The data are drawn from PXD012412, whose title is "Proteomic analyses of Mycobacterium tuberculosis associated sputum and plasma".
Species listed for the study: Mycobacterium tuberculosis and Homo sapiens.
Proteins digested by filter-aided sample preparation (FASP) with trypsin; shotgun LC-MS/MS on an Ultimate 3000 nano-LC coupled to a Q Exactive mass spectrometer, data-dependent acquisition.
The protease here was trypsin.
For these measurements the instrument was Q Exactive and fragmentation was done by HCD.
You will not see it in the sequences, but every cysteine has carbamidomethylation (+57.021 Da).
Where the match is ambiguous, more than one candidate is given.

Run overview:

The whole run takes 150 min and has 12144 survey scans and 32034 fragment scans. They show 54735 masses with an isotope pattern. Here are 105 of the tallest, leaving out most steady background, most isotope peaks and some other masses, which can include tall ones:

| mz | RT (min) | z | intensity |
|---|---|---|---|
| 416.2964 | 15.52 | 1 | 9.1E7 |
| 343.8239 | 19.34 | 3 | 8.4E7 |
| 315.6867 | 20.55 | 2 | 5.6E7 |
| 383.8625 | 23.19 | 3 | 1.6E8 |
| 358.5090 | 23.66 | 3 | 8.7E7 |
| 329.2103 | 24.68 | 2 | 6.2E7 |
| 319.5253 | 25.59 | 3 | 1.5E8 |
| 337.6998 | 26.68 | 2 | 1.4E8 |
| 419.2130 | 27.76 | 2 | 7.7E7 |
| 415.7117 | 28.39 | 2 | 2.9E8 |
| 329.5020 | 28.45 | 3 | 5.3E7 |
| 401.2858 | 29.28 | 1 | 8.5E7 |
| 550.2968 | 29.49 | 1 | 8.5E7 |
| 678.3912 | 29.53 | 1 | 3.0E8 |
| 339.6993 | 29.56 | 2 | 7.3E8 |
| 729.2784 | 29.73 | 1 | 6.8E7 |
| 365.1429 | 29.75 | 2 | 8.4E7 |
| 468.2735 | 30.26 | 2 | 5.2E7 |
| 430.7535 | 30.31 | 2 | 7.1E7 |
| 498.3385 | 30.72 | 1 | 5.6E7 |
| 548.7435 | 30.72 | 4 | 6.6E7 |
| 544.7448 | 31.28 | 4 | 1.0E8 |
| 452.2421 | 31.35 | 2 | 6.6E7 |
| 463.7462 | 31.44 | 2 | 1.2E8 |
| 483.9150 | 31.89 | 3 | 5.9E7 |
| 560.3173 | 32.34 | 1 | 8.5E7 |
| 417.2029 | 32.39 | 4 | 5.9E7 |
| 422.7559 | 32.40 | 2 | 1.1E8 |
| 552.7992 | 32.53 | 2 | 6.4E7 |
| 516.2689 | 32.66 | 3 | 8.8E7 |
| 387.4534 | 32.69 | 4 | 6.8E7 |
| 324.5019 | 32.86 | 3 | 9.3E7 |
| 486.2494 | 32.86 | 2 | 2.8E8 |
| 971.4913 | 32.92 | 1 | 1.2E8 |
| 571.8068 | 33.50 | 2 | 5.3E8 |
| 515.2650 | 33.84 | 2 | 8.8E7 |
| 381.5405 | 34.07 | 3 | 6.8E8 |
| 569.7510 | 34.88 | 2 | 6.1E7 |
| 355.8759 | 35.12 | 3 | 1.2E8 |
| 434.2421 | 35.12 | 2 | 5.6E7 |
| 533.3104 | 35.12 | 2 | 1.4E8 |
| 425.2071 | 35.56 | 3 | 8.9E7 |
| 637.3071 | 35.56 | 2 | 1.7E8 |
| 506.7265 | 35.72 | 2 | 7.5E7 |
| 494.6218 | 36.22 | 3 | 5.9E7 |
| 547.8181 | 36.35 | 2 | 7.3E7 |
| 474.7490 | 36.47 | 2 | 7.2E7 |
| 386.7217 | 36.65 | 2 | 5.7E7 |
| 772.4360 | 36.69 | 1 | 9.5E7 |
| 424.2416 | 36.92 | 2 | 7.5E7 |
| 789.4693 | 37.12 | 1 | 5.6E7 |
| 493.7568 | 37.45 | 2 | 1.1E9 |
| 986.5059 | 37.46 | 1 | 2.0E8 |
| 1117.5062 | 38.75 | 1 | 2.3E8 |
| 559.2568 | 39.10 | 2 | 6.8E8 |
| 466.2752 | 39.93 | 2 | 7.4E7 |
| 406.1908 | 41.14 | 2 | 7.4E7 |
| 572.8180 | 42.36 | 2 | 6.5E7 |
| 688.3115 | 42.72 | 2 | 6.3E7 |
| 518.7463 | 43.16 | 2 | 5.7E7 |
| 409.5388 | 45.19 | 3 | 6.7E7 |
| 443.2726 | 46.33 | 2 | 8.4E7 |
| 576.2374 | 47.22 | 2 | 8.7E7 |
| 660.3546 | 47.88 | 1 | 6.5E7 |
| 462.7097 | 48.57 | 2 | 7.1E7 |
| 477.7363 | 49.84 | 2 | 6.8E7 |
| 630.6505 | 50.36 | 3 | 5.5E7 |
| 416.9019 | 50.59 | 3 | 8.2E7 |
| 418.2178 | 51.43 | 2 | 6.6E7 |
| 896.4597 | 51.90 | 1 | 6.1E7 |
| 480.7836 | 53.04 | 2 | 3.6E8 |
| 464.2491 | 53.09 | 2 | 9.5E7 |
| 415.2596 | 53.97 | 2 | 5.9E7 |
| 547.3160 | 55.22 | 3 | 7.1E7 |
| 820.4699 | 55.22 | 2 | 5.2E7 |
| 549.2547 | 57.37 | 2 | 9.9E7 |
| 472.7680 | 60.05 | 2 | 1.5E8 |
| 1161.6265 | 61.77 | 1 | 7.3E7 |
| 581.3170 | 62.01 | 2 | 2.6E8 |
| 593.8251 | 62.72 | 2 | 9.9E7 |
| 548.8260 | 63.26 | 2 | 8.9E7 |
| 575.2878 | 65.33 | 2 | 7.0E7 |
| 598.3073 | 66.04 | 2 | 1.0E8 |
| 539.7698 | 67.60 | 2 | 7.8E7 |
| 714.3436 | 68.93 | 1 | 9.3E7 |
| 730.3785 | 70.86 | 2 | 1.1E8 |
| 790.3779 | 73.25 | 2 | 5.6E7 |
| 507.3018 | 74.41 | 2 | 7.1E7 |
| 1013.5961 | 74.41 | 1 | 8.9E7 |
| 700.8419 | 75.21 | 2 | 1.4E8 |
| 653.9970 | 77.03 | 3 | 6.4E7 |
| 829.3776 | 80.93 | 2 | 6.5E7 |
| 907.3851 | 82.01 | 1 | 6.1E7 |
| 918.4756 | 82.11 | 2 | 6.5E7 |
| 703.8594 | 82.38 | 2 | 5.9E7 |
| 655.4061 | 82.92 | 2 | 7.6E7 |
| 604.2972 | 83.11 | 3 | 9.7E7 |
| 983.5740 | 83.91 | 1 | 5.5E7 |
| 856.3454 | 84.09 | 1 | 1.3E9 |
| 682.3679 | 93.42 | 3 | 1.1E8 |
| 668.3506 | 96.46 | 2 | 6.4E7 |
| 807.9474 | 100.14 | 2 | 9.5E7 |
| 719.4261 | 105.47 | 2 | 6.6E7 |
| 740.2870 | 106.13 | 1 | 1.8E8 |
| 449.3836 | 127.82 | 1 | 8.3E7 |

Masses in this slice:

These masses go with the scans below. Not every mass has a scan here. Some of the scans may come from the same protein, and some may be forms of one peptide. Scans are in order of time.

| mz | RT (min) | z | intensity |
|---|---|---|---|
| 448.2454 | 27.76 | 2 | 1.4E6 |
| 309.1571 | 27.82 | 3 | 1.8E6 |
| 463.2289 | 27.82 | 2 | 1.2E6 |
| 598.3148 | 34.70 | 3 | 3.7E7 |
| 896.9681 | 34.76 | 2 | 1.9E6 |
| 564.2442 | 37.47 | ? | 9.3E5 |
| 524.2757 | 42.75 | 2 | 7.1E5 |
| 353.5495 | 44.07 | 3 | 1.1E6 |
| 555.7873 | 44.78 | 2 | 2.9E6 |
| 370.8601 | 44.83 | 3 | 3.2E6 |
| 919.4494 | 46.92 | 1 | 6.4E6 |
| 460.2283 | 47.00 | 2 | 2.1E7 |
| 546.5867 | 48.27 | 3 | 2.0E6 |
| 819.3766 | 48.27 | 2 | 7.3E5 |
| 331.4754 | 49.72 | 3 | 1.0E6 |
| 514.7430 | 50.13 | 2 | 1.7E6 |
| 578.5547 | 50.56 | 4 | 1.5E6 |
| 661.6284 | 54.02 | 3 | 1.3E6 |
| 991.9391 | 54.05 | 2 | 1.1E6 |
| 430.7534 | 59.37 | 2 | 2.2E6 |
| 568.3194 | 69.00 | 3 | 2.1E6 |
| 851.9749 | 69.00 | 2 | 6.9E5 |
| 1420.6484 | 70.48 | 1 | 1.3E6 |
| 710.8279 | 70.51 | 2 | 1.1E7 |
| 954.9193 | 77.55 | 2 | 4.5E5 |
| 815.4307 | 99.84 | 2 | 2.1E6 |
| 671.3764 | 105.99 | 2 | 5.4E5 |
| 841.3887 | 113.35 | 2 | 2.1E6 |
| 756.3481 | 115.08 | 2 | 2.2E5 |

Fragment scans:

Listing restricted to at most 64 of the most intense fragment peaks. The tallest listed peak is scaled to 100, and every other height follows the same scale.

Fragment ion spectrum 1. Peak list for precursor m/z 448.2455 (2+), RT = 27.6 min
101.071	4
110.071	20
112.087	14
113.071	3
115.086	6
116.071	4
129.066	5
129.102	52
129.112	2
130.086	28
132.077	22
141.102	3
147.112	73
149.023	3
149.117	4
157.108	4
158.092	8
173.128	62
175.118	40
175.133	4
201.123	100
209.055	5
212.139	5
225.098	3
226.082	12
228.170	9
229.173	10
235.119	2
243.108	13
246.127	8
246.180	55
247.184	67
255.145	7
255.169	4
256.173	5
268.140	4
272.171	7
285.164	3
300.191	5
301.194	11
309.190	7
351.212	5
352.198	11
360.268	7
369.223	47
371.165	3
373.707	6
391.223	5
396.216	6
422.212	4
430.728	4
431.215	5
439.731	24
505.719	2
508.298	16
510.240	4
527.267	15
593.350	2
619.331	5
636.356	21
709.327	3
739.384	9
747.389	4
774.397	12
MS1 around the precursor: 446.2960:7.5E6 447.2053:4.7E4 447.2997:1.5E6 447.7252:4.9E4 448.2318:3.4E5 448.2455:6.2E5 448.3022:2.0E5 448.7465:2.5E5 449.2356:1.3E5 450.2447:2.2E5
Ranking: {"NQQRPPR": 0.99}
From: Proline-rich protein 4 (PRR4, Q16378)
Matched peaks:
101.071,imm(Q)
112.087,imm(R-NH3)
129.112,imm(R)
157.108,y1-H2O
158.092,y1-NH3
175.118,y1
225.098,b2-H2O
226.082,b2-NH3
243.108,b2
255.145,y2-NH3
272.171,y2
351.212,y3-H2O
352.198,y3-NH3
369.223,y3
371.165,b3
391.223,y6++
439.731,parent-NH3++
508.298,y4-NH3
510.240,b4-NH3
527.267,b4
636.356,y5-NH3

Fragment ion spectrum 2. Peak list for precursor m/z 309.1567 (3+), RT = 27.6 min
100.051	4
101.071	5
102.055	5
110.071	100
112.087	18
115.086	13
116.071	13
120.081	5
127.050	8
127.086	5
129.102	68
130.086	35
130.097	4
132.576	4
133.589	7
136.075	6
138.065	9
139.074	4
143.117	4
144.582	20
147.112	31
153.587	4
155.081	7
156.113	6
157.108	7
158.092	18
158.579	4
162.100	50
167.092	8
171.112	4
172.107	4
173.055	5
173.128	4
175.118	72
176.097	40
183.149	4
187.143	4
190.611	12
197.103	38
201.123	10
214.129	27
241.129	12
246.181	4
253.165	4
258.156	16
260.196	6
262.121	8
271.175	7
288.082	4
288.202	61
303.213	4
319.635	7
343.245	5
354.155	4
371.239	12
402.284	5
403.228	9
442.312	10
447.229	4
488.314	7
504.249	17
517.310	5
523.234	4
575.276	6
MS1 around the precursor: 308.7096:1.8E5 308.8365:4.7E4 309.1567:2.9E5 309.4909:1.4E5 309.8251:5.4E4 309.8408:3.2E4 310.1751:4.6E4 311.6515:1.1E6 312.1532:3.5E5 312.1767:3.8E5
Ranking: {"GRHGDDLR": 0.95}
From: Keratin, type II cytoskeletal 6A (KRT6A, P02538) (or a close relative), a common contaminant
Matched peaks:
110.071,imm(H)
112.087,imm(R-NH3)
157.108,y1-H2O
158.092,y1-NH3
167.092,b3-H2O++
173.055,int. GD
175.118,y1
176.097,b3++
197.103,b2-NH3
214.129,b2
262.121,b5++
271.175,y2-NH3
288.082,int. GDD
288.202,y2
319.635,b6++
403.228,y3
523.234,b5
575.276,y5

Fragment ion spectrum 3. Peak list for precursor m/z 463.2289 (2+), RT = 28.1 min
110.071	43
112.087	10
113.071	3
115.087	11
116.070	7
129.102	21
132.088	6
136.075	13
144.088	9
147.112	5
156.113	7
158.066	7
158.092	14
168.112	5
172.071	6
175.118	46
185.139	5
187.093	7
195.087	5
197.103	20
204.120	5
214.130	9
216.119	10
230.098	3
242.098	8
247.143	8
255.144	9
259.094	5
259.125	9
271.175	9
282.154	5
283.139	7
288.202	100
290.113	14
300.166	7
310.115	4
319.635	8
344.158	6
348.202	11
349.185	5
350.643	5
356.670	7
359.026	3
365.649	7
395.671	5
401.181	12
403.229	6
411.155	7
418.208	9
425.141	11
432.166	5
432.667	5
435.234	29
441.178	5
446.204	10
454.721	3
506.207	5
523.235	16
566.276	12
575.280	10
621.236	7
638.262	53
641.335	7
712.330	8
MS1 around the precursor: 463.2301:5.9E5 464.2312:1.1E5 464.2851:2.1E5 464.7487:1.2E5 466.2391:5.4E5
The same neutral mass as scan 2, in a different charge state and at about the same time. The peaks in common include that scan's b2, b5, b6++, y1, y2, y3 and y5.
Ranking: {"GRHGDDLR": 0.90}
From: Keratin, type II cytoskeletal 6A (KRT6A, P02538) (or a close relative), a common contaminant
Matched peaks:
110.071,imm(H)
112.087,imm(R-NH3)
158.092,y1-NH3
175.118,y1
195.087,int. HG
197.103,b2-NH3
214.130,b2
271.175,y2-NH3
288.202,y2
310.115,int. HGD
319.635,b6++
356.670,y6++
403.229,y3
425.141,int. HGDD
454.721,parent-NH3++
506.207,b5-NH3
523.235,b5
575.280,y5
621.236,b6-NH3
638.262,b6
712.330,y6

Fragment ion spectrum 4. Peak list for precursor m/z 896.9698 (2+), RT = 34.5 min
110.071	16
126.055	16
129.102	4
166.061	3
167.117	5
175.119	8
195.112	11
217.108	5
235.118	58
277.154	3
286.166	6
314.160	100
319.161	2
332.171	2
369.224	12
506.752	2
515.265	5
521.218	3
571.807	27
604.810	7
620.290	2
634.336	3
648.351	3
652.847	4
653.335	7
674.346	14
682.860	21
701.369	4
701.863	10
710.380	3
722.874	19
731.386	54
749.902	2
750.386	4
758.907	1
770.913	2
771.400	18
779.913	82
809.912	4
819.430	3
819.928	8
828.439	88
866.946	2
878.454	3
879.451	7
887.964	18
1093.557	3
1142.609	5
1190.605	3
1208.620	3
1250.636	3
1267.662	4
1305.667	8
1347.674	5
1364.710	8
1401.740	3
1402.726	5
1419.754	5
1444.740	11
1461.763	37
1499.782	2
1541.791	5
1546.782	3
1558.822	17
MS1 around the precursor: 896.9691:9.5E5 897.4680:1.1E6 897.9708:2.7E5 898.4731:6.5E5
Ranking: {"HPPPPPFQNQQRPPR": 0.99}
From: Proline-rich protein 4 (PRR4, Q16378)
Matched peaks:
110.071,imm(H)
167.117,int. PP-CO
175.119,y1
195.112,int. PP
217.108,b2-H2O
235.118,b2
314.160,b3-H2O
332.171,b3
369.224,y3
506.752,b9++
634.336,y10++
674.346,y11-NH3++
682.860,y11++
722.874,y12-NH3++
731.386,y12++
771.400,y13-NH3++
779.913,y13++
809.912,b14++
819.928,y14-NH3++
828.439,y14++
878.454,y7-NH3
887.964,parent-H2O++
1250.636,y10-NH3
1267.662,y10
1364.710,y11
1444.740,y12-NH3
1461.763,y12
1541.791,y13-NH3
1558.822,y13

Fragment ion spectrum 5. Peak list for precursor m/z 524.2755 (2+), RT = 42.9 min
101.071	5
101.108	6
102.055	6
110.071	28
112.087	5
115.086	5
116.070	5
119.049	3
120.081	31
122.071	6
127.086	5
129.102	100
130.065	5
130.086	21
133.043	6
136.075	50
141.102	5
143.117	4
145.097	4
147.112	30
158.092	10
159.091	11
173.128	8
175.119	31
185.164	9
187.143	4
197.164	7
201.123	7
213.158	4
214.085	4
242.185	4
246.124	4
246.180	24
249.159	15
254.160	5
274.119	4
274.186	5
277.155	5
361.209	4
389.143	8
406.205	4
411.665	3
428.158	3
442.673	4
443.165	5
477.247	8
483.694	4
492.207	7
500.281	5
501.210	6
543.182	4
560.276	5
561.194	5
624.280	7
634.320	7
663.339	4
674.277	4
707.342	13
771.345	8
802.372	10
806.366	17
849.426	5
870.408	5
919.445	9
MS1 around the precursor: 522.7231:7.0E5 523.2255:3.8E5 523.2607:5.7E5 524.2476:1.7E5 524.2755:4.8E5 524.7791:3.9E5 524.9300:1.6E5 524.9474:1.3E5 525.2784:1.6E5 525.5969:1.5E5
Ranking: {"KLGDSWDVK": 0.99}
From: Pancreatic adenocarcinoma up-regulated factor (ZG16B, Q96DA0)
Matched peaks:
101.108,a1
129.102,y1-H2O
130.086,y1-NH3
147.112,y1
159.091,imm(W)
242.185,b2
246.180,y2
361.209,y3
389.143,int. DSW
634.320,y5
802.372,b7
806.366,y7
919.445,y8

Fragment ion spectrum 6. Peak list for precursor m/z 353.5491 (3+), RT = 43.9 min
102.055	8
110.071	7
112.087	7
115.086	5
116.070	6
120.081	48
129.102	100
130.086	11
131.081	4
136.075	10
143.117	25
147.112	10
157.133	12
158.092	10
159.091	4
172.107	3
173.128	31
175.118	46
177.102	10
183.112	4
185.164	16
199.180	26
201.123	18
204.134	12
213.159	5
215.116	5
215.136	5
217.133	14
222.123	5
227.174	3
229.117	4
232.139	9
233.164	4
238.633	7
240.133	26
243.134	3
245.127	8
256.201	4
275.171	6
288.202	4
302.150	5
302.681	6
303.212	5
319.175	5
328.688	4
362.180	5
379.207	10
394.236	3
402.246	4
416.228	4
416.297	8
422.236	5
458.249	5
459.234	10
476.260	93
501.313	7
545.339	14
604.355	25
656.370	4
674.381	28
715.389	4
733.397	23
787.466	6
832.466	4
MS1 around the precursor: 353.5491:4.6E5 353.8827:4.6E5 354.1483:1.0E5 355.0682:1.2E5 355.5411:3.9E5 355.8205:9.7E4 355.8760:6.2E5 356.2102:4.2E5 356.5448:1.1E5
Ranking: {"IIVEKPFGR": 0.99}
From: Glucose-6-phosphate 1-dehydrogenase (G6PD, P11413)
Matched peaks:
102.055,imm(E)
112.087,imm(R-NH3)
120.081,imm(F)
158.092,y1-NH3
175.118,y1
185.164,int. IV-CO
199.180,a2
201.123,int. VE-CO
213.159,int. IV
217.133,int. PF-CO
227.174,b2
229.117,int. VE
232.139,y2
238.633,y4++
245.127,int. PF
302.150,int. PFG
302.681,y5++
362.180,y3-NH3
379.207,y3
458.249,y4-H2O
459.234,y4-NH3
476.260,y4
604.355,y5
715.389,y6-H2O
733.397,y6
832.466,y7
Probably co-isolated: LASLEELKR [z=3] - y2 303.212, y3 416.297, y4 545.339, y5 674.381, y6 787.466

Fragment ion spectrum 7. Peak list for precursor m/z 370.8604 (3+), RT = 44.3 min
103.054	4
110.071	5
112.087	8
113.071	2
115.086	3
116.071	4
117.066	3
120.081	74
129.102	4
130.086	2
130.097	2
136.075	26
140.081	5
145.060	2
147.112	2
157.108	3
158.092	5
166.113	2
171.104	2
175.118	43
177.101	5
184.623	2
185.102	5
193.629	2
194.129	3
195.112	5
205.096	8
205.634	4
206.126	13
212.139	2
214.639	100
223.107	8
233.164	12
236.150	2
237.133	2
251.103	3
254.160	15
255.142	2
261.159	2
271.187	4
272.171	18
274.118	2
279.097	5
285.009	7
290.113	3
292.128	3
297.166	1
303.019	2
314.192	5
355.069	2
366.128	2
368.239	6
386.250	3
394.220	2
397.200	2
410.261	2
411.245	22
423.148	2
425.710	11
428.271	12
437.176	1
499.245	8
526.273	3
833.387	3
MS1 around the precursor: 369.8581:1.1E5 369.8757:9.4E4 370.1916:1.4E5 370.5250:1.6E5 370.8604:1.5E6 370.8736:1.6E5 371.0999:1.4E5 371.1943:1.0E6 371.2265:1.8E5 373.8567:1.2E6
Ranking: {"IFGSYDPRR": 0.99}
From: Cathepsin G (CTSG, P08311)
Matched peaks:
112.087,imm(R-NH3)
117.066,int. GS-CO
120.081,imm(F)
136.075,imm(Y)
145.060,int. GS
157.108,y1-H2O
158.092,y1-NH3
166.113,y2++
175.118,y1
177.101,int. FG-CO
205.096,int. FG
206.126,y3-NH3++
214.639,y3++
223.107,int. SY-CO
233.164,a2
251.103,int. SY
254.160,int. PR
261.159,b2
274.118,int. FGS-H2O
279.097,int. YD
292.128,int. FGS
314.192,y2-NH3
366.128,int. SYD
397.200,y6++
410.261,y3-H2O
411.245,y3-NH3
423.148,int. GSYD
425.710,y7++
428.271,y3
499.245,y8++
526.273,y4-NH3
833.387,y7-NH3

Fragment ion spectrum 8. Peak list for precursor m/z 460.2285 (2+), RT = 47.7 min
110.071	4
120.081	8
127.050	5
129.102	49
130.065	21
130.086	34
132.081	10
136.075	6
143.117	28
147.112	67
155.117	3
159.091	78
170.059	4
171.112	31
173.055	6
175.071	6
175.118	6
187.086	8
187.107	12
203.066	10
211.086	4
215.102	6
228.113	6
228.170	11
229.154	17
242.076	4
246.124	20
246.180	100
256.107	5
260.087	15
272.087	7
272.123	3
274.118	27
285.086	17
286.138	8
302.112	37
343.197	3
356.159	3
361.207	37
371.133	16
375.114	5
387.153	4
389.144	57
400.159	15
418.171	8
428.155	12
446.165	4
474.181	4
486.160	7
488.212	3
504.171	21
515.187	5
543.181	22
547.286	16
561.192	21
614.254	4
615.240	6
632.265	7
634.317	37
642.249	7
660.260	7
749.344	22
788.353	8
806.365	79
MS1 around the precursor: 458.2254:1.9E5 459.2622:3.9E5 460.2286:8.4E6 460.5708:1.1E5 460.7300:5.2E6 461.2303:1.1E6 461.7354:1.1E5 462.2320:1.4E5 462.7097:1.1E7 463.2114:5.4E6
Relative to scan 5, the neutral mass is about 128.09 Da lighter. Recurring here: scan 5's y1, y2, y3, y5 and y7.
Ranking: {"LGDSWDVK": 0.99}
From: Pancreatic adenocarcinoma up-regulated factor (ZG16B, Q96DA0)
Matched peaks:
129.102,y1-H2O
130.086,y1-NH3
143.117,a2
147.112,y1
159.091,imm(W)
171.112,b2
173.055,int. GD
175.071,int. DS-CO
187.107,int. DV-CO
203.066,int. DS
215.102,int. DV
228.170,y2-H2O
229.154,y2-NH3
242.076,int. GDS-H2O
246.124,int. SW-CO
246.180,y2
256.107,int. SW-H2O
260.087,int. GDS
274.118,int. SW
286.138,b3
302.112,int. WD
343.197,y3-H2O
361.207,y3
371.133,int. DSW-H2O
389.144,int. DSW
446.165,int. GDSW
488.212,int. SWDV
504.171,int. DSWD
547.286,y4
634.317,y5
749.344,y6
788.353,y7-H2O
806.365,y7

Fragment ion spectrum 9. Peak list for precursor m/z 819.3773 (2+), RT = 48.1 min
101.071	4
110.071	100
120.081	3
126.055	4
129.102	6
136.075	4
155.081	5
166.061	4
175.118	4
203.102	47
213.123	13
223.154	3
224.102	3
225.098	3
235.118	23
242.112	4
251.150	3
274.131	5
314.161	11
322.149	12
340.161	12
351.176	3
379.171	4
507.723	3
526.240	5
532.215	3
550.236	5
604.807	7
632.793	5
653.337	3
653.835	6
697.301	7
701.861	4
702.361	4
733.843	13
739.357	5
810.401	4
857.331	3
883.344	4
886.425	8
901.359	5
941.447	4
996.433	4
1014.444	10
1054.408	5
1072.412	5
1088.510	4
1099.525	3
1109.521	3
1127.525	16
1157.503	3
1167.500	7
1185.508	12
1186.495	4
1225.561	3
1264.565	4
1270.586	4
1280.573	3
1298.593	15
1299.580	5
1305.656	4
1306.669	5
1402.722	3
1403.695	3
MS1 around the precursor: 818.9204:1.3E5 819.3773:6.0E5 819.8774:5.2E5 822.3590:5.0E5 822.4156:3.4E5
Ranking: {"GNPGSHFCGGTLIHPS": 0.99}
From: Myeloblastin (PRTN3, P24158)
Matched peaks:
110.071,imm(H)
120.081,imm(F)
155.081,int. PG
203.102,y2
223.154,int. IH-CO
224.102,int. PGS-H2O
225.098,int. SH
235.118,int. HP
242.112,int. PGS
251.150,int. IH
322.149,y3-H2O
340.161,y3
379.171,int. PGSH
526.240,int. PGSHF
550.236,b6
697.301,b7
733.843,y14++
857.331,b8
941.447,y9
1054.408,b11-H2O
1072.412,b11
1088.510,y10
1157.503,a12
1167.500,b12-H2O
1185.508,b12
1225.561,y11
1280.573,b13-H2O
1298.593,b13

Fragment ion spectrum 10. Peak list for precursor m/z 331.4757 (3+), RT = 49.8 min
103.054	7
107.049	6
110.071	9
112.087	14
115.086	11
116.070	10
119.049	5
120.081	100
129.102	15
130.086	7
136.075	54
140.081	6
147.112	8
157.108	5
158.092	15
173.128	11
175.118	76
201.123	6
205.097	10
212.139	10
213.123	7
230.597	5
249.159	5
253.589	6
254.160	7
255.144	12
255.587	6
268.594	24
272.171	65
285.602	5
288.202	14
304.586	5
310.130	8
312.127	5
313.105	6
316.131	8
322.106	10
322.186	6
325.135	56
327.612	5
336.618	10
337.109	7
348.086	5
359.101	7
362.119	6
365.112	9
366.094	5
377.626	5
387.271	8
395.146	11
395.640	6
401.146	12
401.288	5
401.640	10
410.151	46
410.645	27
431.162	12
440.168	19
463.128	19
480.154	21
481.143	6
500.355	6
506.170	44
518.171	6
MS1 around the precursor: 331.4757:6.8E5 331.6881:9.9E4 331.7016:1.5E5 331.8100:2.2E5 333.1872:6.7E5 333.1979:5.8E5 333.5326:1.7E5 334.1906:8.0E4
Ranking: {"IFGSYDPR + a calcium ion in place of two protons (+37.947 Da) (site open)": 0.30}
From: Cathepsin G (CTSG, P08311), if the peptide is right
Matched peaks:
112.087,imm(R-NH3)
120.081,imm(F)
136.075,imm(Y)
157.108,y1-H2O
158.092,y1-NH3
175.118,y1
254.160,y2-H2O
255.144,y2-NH3
272.171,y2
285.602,y4-H2O++
431.162,y7-H2O++
440.168,y7++

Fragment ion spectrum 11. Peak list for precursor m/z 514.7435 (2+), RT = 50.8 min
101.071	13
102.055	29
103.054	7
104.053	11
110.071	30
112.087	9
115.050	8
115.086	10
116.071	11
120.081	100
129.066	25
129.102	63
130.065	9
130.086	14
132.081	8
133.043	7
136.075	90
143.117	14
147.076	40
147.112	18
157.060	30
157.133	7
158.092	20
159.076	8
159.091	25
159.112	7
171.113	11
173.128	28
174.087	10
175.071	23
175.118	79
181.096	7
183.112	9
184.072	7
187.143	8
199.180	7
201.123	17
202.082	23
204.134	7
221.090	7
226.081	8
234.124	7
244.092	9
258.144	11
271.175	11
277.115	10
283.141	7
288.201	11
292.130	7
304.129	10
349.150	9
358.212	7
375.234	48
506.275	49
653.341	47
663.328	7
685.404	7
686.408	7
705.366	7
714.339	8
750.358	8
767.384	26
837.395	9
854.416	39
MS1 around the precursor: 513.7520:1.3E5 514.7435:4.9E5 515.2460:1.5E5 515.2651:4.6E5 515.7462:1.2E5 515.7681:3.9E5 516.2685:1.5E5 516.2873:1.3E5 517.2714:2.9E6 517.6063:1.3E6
Ranking: {"SSSNFMSIR": 0.99}
From: Scavenger receptor cysteine-rich domain-containing protein DMBT1 (DMBT1, Q9UGM3)
Matched peaks:
104.053,imm(M)
112.087,imm(R-NH3)
120.081,imm(F)
147.076,a2
157.060,b2-H2O
158.092,y1-NH3
173.128,int. SI-CO
174.087,int. SN-CO
175.071,b2
175.118,y1
183.112,int. SI-H2O
184.072,int. SN-H2O
201.123,int. SI
202.082,int. SN
244.092,b3-H2O
271.175,y2-NH3
288.201,y2
349.150,int. SNF
358.212,y3-NH3
375.234,y3
506.275,y4
653.341,y5
750.358,y6-NH3
767.384,y6
837.395,y7-NH3
854.416,y7

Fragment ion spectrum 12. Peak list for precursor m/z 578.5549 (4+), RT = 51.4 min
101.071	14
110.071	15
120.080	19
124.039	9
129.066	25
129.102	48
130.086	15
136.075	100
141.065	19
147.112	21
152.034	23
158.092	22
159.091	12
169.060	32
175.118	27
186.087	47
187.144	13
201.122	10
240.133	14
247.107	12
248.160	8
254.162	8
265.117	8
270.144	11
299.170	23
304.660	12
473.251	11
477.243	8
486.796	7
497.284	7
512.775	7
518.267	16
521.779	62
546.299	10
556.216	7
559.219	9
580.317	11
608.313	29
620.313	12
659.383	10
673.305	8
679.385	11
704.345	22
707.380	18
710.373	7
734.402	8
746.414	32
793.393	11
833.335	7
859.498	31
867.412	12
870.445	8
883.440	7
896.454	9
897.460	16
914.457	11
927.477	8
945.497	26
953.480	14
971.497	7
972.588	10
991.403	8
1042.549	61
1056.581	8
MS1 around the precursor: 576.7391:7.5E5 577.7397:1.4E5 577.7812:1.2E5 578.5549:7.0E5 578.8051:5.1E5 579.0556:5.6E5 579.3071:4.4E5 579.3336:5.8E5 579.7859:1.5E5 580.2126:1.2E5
Ranking: {"GQPREPQVYTLPPSRDELTK": 0.90}
From: Immunoglobulin gamma-1 heavy chain (P0DOX5) (or a close relative)
Matched peaks:
101.071,imm(Q)
129.102,y1-H2O
130.086,y1-NH3
136.075,imm(Y)
147.112,y1
158.092,a2
169.060,b2-NH3
186.087,b2
248.160,y2
473.251,y8++
512.775,y9-H2O++
521.779,y9++
608.313,int. PREPQ
707.380,int. PREPQV
710.373,y12++
793.393,b7
945.497,y8
1042.549,y9

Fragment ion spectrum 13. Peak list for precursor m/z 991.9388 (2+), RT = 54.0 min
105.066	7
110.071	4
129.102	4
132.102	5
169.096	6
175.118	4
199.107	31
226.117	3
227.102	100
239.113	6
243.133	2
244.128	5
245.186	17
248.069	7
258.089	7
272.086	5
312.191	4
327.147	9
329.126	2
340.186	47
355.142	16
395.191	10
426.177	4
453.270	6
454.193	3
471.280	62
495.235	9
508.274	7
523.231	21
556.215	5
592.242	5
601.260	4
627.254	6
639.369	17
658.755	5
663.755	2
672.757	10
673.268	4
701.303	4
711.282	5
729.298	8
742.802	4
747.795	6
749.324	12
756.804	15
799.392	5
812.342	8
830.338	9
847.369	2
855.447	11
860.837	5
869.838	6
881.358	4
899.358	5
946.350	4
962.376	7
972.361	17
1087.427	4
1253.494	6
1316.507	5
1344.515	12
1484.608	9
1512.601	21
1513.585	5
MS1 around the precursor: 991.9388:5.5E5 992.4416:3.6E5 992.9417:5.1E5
Ranking: {"SCDKTHTCPPCPAPELL": 0.99}
From: Immunoglobulin gamma-1 heavy chain (P0DOX5) (or a close relative)
Matched peaks:
110.071,imm(H)
132.102,y1
245.186,y2
248.069,b2
329.126,int. CPA
340.186,int. PEL
355.142,int. CPP
395.191,int. PAPE
426.177,int. PCPA
453.270,y4-H2O
471.280,y4
508.274,int. PAPEL
523.231,int. PPCPA
592.242,b5
639.369,y6
663.755,b11-H2O++
672.757,b11++
701.303,a6
711.282,b6-H2O
729.298,b6
747.795,b13-H2O++
756.804,b13++
799.392,y7
830.338,b7
860.837,b15-H2O++
972.361,b8-H2O
1087.427,b9
1316.507,a11
1344.515,b11
1484.608,a13
1512.601,b13

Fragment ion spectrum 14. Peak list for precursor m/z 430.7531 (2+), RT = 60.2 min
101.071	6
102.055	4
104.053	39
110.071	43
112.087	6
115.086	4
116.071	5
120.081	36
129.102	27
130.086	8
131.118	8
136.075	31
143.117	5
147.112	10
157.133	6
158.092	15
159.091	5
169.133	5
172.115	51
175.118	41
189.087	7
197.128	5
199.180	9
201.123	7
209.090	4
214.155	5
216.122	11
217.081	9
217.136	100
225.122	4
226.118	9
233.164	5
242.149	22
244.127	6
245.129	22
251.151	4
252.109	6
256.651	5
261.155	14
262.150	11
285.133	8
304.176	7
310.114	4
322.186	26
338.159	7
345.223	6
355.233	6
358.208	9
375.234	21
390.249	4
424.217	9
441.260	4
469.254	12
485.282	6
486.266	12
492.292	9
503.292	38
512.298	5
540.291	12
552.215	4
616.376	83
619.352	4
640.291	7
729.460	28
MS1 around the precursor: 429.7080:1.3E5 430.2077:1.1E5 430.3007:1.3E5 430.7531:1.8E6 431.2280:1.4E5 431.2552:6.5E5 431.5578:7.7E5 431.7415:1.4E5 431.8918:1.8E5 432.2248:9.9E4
Ranking: {"MLLQLSR": 0.99}
From: Cathepsin G (CTSG, P08311)
Matched peaks:
101.071,imm(Q)
104.053,imm(M)
112.087,imm(R-NH3)
158.092,y1-NH3
175.118,y1
201.123,int. LS
214.155,int. LQ-CO
217.136,a2
242.149,int. LQ
245.129,b2
262.150,y2
355.233,int. LLQ
358.208,y3-NH3
375.234,y3
485.282,y4-H2O
503.292,y4
616.376,y5
729.460,y6

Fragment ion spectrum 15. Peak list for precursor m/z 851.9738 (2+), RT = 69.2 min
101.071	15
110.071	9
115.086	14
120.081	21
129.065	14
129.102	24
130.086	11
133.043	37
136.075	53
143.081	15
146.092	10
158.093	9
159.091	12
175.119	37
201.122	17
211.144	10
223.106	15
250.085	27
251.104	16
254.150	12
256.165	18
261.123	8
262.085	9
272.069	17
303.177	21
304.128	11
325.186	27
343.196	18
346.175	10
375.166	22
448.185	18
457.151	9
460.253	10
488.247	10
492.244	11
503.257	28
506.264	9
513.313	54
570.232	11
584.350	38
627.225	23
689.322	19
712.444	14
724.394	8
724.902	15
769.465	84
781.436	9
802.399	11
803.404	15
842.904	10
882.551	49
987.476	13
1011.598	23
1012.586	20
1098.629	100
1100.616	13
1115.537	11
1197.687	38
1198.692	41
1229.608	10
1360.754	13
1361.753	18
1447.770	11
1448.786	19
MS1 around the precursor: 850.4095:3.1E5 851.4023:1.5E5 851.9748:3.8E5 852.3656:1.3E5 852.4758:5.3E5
Ranking: {"AALSYVSEIGKAPLQR": 0.99}
From: BPI fold-containing family B member 2 (BPIFB2, Q8N4F0)
Matched peaks:
101.071,imm(Q)
115.086,a2
136.075,imm(Y)
143.081,b2
158.093,y1-NH3
175.119,y1
201.122,int. LS
211.144,int. PL
223.106,int. SY-CO
251.104,int. SY
256.165,b3
303.177,y2
325.186,b4-H2O
343.196,b4
488.247,b5-H2O
506.264,b5
513.313,y4
584.350,y5
712.444,y6
724.394,y13++
724.902,y13++ isotope
769.465,y7
882.551,y8
1011.598,y9
1098.629,y10
1197.687,y11
1198.692,y11 isotope
1360.754,y12
1361.753,y12 isotope
1447.770,y13

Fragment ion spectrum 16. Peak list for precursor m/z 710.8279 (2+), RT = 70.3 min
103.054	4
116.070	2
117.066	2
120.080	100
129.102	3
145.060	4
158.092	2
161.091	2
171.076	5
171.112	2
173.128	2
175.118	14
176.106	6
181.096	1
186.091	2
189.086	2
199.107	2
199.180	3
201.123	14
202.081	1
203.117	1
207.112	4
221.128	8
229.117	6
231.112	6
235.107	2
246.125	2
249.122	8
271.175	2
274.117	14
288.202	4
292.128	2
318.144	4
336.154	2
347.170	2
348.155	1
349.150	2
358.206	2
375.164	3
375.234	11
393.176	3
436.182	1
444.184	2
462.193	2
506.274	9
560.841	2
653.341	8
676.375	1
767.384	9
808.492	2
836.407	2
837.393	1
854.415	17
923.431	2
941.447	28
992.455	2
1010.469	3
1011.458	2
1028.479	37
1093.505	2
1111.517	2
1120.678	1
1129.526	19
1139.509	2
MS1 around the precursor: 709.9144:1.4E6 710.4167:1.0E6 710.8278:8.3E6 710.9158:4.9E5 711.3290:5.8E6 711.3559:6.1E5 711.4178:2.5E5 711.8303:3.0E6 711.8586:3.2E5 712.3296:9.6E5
Compared with scan 11, this peptide measures about 392.17 Da heavier. Recurring here: that scan's y1, y2, y3, y4, y5, y6 and y7.
Ranking: {"GSFTSSSNFMSIR": 0.99}
From: Scavenger receptor cysteine-rich domain-containing protein DMBT1 (DMBT1, Q9UGM3)
Matched peaks:
117.066,a2
120.080,imm(F)
145.060,b2
158.092,y1-NH3
161.091,int. TS-CO
171.076,int. TS-H2O
173.128,int. SI-CO
175.118,y1
189.086,int. TS
201.123,int. SI
202.081,int. SN
207.112,int. SF-CO
221.128,int. FT-CO
231.112,int. FT-H2O
235.107,int. SF
249.122,int. FT
271.175,y2-NH3
274.117,b3-H2O
288.202,y2
292.128,b3
318.144,int. SFT-H2O
336.154,int. SFT
349.150,int. SNF
358.206,y3-NH3
375.164,b4-H2O
375.234,y3
393.176,b4
436.182,int. SSNF
462.193,b5-H2O
506.274,y4
653.341,y5
767.384,y6
836.407,y7-H2O
837.393,y7-NH3
854.415,y7
923.431,y8-H2O
941.447,y8
1010.469,y9-H2O
1011.458,y9-NH3
1028.479,y9
1111.517,y10-H2O
1129.526,y10

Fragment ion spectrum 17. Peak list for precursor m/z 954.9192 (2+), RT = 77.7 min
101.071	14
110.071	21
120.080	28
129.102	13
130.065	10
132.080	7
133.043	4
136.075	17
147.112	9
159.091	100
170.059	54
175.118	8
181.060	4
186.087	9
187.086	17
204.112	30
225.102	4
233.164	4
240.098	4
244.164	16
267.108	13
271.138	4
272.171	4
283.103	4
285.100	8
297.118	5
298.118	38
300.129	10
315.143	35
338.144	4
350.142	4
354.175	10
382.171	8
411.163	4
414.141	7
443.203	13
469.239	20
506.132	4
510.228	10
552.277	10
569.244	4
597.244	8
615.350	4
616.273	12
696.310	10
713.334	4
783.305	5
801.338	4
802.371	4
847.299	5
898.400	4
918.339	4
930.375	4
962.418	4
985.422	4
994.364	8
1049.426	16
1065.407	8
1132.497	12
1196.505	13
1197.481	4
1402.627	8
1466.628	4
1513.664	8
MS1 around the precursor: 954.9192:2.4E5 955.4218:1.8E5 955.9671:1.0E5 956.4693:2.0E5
Ranking: {"WQQGNVFSCSVM[+15.9949]HEAL": 0.99}
From: Immunoglobulin gamma-1 heavy chain (P0DOX5) (or a close relative)
Matched peaks:
101.071,imm(Q)
110.071,imm(H)
120.080,imm(F)
133.043,imm(C(cam))
159.091,imm(W)
186.087,int. QG
267.108,int. HE
271.138,int. GNV
285.100,int. M[+15.9949]H
298.118,b2-NH3
300.129,int. QGN
315.143,b2
338.144,int. HEA
414.141,int. M[+15.9949]HE
443.203,b3
469.239,y4
552.277,y5-CH4SO
597.244,b5-NH3
616.273,y5
696.310,b6-NH3
713.334,b6
802.371,y7
898.400,y8-CH4SO
1049.426,y9
1132.497,y10-CH4SO
1196.505,y10
1402.627,y13-CH4SO
1466.628,y13
1513.664,b13-CH4SO

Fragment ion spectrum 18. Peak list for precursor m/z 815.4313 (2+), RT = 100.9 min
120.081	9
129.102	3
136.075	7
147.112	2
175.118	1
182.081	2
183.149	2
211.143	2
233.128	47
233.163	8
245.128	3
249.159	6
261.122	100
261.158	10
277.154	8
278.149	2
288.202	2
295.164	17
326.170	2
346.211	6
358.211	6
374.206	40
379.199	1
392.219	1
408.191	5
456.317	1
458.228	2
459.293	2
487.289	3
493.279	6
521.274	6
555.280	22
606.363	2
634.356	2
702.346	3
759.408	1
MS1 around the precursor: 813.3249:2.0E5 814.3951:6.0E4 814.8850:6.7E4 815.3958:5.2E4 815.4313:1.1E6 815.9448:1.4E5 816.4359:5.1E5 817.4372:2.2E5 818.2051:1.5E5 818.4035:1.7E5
Ranking: not identified

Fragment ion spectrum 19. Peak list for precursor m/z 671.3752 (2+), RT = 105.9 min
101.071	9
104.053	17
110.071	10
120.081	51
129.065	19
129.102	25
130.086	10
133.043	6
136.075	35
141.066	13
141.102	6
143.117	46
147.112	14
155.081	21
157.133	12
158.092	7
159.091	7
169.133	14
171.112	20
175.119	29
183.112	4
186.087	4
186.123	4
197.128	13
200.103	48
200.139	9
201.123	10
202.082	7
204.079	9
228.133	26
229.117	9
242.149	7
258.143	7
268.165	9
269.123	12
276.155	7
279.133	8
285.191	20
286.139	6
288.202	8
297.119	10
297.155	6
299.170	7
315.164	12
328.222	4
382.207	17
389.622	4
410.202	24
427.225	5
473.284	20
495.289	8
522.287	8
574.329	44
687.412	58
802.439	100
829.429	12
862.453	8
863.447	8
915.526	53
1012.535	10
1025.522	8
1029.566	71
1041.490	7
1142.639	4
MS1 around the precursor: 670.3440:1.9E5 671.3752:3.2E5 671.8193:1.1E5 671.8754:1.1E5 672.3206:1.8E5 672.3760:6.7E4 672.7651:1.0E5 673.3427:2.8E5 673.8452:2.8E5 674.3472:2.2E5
Ranking: {"AGALNLDITGQLR": 0.99}
From: BPI fold-containing family B member 2 (BPIFB2, Q8N4F0)
Matched peaks:
101.071,a2
129.065,b2
158.092,y1-NH3
175.119,y1
186.087,int. GQ
200.103,b3
200.139,int. LN-CO
201.123,int. LD-CO
228.133,int. LN
229.117,int. LD
242.149,int. QL
288.202,y2
299.170,int. ALN
410.202,b5-NH3
427.225,b5
473.284,y4
574.329,y5
687.412,y6
802.439,y7
915.526,y8
1012.535,y9-NH3
1029.566,y9
1142.639,y10

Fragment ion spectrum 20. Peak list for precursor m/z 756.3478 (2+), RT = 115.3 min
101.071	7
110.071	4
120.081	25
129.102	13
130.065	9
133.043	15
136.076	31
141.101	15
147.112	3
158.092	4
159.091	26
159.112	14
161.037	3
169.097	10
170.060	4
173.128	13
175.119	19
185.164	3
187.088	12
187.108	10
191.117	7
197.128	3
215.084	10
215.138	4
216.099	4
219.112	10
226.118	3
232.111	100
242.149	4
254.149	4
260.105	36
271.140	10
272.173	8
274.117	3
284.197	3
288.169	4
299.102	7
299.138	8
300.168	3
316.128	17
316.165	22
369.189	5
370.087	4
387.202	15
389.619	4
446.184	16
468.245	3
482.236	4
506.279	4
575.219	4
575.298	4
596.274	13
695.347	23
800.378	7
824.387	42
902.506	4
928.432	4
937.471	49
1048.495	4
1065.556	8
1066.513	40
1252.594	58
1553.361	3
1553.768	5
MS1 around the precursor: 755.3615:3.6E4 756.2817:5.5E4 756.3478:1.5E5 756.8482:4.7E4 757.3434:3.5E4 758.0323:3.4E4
Ranking: {"CVWEIEVNSGYR": 0.99}
From: Scavenger receptor cysteine-rich domain-containing protein DMBT1 (DMBT1, Q9UGM3)
Matched peaks:
133.043,a1
136.076,imm(Y)
158.092,y1-NH3
159.091,imm(W)
175.119,y1
232.111,a2
260.105,b2
316.128,int. WE
446.184,b3
482.236,y4
596.274,y5
695.347,y6
824.387,y7
937.471,y8
1048.495,y9-H2O
1066.513,y9
1252.594,y10

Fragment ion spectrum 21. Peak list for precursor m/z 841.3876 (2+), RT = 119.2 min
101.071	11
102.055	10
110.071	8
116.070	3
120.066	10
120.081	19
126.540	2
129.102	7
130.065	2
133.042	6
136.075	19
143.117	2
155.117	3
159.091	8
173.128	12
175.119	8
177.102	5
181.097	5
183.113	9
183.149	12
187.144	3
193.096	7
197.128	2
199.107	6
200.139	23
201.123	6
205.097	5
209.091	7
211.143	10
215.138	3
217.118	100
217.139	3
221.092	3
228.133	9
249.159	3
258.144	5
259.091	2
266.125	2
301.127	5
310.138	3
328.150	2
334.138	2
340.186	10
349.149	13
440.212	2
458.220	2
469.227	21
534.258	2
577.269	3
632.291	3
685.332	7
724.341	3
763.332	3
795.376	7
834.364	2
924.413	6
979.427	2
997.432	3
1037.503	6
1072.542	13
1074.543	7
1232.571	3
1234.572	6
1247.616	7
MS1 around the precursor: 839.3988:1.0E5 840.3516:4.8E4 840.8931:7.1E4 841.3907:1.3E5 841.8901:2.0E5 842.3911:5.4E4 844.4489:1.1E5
Ranking: {"SIGFEWNYPLEEPT": 0.99}
From: Pancreatic adenocarcinoma up-regulated factor (ZG16B, Q96DA0)
Matched peaks:
102.055,y1-H2O
120.066,y1
120.081,imm(F)
136.075,imm(Y)
159.091,imm(W)
173.128,a2
177.102,int. GF-CO
183.113,b2-H2O
183.149,int. PL-CO
199.107,y2-H2O
201.123,b2
205.097,int. GF
211.143,int. PL
217.118,y2
258.144,b3
259.091,int. EE
301.127,int. WN
328.150,y3-H2O
334.138,int. GFE
340.186,int. PLE
469.227,int. PLEE
534.258,b5
685.332,y6
834.364,b7
979.427,b8-H2O
997.432,b8

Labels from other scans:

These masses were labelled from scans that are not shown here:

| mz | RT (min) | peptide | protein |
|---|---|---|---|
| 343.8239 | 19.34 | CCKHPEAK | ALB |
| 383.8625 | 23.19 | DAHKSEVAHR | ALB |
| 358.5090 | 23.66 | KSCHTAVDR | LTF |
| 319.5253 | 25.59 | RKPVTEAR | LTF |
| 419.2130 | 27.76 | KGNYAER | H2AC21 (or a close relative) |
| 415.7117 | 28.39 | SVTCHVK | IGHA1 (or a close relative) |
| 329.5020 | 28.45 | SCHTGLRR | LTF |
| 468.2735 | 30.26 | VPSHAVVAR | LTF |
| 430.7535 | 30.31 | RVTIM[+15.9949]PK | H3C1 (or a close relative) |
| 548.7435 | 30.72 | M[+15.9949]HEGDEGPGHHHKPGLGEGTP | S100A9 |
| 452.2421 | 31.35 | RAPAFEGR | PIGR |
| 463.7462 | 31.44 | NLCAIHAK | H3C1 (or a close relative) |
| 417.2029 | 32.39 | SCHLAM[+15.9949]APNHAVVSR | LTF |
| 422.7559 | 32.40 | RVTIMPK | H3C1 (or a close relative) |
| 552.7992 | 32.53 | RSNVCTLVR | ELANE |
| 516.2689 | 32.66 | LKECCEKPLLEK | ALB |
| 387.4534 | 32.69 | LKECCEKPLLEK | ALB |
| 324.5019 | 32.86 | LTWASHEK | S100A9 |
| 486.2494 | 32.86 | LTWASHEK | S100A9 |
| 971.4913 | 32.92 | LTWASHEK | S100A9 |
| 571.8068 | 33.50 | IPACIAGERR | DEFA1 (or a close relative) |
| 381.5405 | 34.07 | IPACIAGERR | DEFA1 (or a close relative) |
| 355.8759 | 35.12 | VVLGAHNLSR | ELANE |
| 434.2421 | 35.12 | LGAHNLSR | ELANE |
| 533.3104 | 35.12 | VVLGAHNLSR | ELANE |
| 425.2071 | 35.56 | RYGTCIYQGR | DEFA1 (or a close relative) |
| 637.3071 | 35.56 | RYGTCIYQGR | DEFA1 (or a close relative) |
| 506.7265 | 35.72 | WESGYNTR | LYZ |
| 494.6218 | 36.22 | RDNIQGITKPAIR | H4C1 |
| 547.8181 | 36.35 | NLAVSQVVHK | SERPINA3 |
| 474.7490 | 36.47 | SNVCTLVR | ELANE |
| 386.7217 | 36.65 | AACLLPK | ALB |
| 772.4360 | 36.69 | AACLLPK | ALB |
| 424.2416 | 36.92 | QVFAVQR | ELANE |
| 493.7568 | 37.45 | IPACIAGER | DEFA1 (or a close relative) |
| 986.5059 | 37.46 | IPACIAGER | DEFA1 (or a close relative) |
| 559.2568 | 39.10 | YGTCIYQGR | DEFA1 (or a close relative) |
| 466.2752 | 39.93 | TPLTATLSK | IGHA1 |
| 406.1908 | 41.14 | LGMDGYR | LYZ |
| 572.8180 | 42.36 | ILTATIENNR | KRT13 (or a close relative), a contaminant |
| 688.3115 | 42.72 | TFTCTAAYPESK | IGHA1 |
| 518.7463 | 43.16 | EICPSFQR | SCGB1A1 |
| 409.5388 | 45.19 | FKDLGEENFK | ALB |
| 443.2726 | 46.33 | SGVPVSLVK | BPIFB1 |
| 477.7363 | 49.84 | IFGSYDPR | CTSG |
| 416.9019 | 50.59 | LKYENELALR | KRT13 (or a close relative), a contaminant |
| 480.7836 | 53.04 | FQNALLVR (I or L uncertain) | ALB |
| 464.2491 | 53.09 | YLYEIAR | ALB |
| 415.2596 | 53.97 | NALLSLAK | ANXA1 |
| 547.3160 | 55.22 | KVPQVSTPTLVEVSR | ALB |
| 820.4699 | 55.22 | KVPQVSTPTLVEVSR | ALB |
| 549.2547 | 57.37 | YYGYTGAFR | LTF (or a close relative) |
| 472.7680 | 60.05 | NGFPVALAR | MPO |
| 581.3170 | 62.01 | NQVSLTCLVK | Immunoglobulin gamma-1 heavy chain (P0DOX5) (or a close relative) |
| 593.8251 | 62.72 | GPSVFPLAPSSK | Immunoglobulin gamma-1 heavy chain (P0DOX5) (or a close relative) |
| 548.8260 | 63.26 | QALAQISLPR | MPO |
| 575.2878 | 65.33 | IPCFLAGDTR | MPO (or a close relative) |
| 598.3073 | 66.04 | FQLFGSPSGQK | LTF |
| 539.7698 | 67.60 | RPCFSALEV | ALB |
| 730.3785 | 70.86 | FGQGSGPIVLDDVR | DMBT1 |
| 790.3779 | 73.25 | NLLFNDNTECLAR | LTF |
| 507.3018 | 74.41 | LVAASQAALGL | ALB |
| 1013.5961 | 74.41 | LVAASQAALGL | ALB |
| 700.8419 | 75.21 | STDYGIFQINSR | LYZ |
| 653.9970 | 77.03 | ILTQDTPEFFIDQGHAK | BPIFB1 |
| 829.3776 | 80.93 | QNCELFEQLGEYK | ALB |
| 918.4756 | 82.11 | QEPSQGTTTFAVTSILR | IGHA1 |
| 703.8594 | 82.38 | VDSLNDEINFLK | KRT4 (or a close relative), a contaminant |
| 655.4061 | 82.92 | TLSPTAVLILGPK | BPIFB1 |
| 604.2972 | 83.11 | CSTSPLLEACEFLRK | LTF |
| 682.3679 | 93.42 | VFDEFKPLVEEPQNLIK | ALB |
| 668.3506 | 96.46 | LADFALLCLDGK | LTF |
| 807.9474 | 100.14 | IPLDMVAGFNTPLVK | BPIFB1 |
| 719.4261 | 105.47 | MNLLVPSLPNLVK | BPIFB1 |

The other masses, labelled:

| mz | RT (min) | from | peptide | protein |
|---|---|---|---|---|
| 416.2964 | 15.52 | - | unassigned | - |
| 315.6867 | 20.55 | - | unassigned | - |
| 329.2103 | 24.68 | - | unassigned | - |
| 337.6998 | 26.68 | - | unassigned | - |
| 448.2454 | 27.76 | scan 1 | NQQRPPR | PRR4 |
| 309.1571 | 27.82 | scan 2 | GRHGDDLR | KRT6A (or a close relative), a contaminant |
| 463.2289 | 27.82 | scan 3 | GRHGDDLR | KRT6A (or a close relative), a contaminant |
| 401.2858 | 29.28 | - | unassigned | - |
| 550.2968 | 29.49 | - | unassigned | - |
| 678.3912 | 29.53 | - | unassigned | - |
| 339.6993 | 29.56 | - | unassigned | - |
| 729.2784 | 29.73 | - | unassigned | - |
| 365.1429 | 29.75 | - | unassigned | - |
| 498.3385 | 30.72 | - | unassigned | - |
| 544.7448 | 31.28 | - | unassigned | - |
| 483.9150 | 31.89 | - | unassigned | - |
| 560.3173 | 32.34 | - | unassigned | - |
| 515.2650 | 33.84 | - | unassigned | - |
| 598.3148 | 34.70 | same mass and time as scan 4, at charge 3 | HPPPPPFQNQQRPPR | PRR4 |
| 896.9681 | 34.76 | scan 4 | HPPPPPFQNQQRPPR | PRR4 |
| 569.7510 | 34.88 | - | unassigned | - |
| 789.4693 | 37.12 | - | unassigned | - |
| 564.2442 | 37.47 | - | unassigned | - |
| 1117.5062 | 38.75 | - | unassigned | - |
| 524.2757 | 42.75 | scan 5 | KLGDSWDVK | ZG16B |
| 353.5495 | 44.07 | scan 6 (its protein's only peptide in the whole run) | IIVEKPFGR | G6PD (rests on one peptide) |
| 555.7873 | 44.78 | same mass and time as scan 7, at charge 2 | IFGSYDPRR | CTSG |
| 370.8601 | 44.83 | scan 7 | IFGSYDPRR | CTSG |
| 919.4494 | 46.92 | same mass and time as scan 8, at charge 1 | LGDSWDVK | ZG16B |
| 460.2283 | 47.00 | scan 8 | LGDSWDVK | ZG16B |
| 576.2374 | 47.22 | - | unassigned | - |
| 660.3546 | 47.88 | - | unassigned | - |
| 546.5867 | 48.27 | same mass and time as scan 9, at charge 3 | GNPGSHFCGGTLIHPS | PRTN3 |
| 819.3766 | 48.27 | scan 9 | GNPGSHFCGGTLIHPS | PRTN3 |
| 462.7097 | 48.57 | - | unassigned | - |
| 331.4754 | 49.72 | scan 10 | IFGSYDPR and a calcium ion in place of two protons (+37.947 Da), position not fixed by the fragments (only a guess) | CTSG, if the peptide is right |
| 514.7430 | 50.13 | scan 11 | SSSNFMSIR | DMBT1 |
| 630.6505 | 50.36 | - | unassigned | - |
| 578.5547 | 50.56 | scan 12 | GQPREPQVYTLPPSRDELTK | Immunoglobulin gamma-1 heavy chain (P0DOX5) (or a close relative) |
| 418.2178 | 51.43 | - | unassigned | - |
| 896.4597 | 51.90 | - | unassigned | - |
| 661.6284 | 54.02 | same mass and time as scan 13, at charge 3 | SCDKTHTCPPCPAPELL | Immunoglobulin gamma-1 heavy chain (P0DOX5) (or a close relative) |
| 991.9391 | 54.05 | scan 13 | SCDKTHTCPPCPAPELL | Immunoglobulin gamma-1 heavy chain (P0DOX5) (or a close relative) |
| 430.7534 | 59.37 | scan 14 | MLLQLSR | CTSG |
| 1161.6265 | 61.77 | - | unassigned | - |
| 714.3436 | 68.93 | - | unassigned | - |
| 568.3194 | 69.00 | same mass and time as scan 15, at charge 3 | AALSYVSEIGKAPLQR | BPIFB2 |
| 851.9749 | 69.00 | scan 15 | AALSYVSEIGKAPLQR | BPIFB2 |
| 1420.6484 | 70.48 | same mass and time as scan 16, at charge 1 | GSFTSSSNFMSIR | DMBT1 |
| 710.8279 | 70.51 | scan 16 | GSFTSSSNFMSIR | DMBT1 |
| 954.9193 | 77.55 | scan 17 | WQQGNVFSCSVM[+15.9949]HEAL | Immunoglobulin gamma-1 heavy chain (P0DOX5) (or a close relative) |
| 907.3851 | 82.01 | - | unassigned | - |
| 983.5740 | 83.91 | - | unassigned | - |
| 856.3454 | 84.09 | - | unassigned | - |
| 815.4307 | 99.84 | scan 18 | unassigned | - |
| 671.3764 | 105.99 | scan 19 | AGALNLDITGQLR | BPIFB2 |
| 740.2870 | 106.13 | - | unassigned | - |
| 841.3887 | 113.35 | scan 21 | SIGFEWNYPLEEPT | ZG16B |
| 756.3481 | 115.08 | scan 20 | CVWEIEVNSGYR | DMBT1 |
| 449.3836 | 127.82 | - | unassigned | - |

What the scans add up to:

- Scans 1 and 4: 2 peptides of Proline-rich protein 4 (PRR4, Q16378). These scans cover residues 82-96 of its 134 residues.
- Scans 5, 8 and 21: 3 peptides of Pancreatic adenocarcinoma up-regulated factor (ZG16B, Q96DA0). These scans cover residues 56-64 and 142-155 of its 172 residues.
- Scans 7 and 14: 2 peptides of Cathepsin G (CTSG, P08311). These scans cover residues 110-116 and 175-183 of its 255 residues. Scan 10 may belong here too.
- Scans 11, 16 and 20: 3 peptides of Scavenger receptor cysteine-rich domain-containing protein DMBT1 (DMBT1, Q9UGM3). These scans cover residues 1792-1803 and 2086-2098 of its 2413 residues.
- Scans 12, 13 and 17: 3 peptides of Immunoglobulin gamma-1 heavy chain (P0DOX5). These scans cover residues 221-237, 343-362 and 419-434 of its 449 residues. Each could also come from a close relative.
- Scans 15 and 19: 2 peptides of BPI fold-containing family B member 2 (BPIFB2, Q8N4F0). These scans cover residues 32-47 and 274-286 of its 458 residues.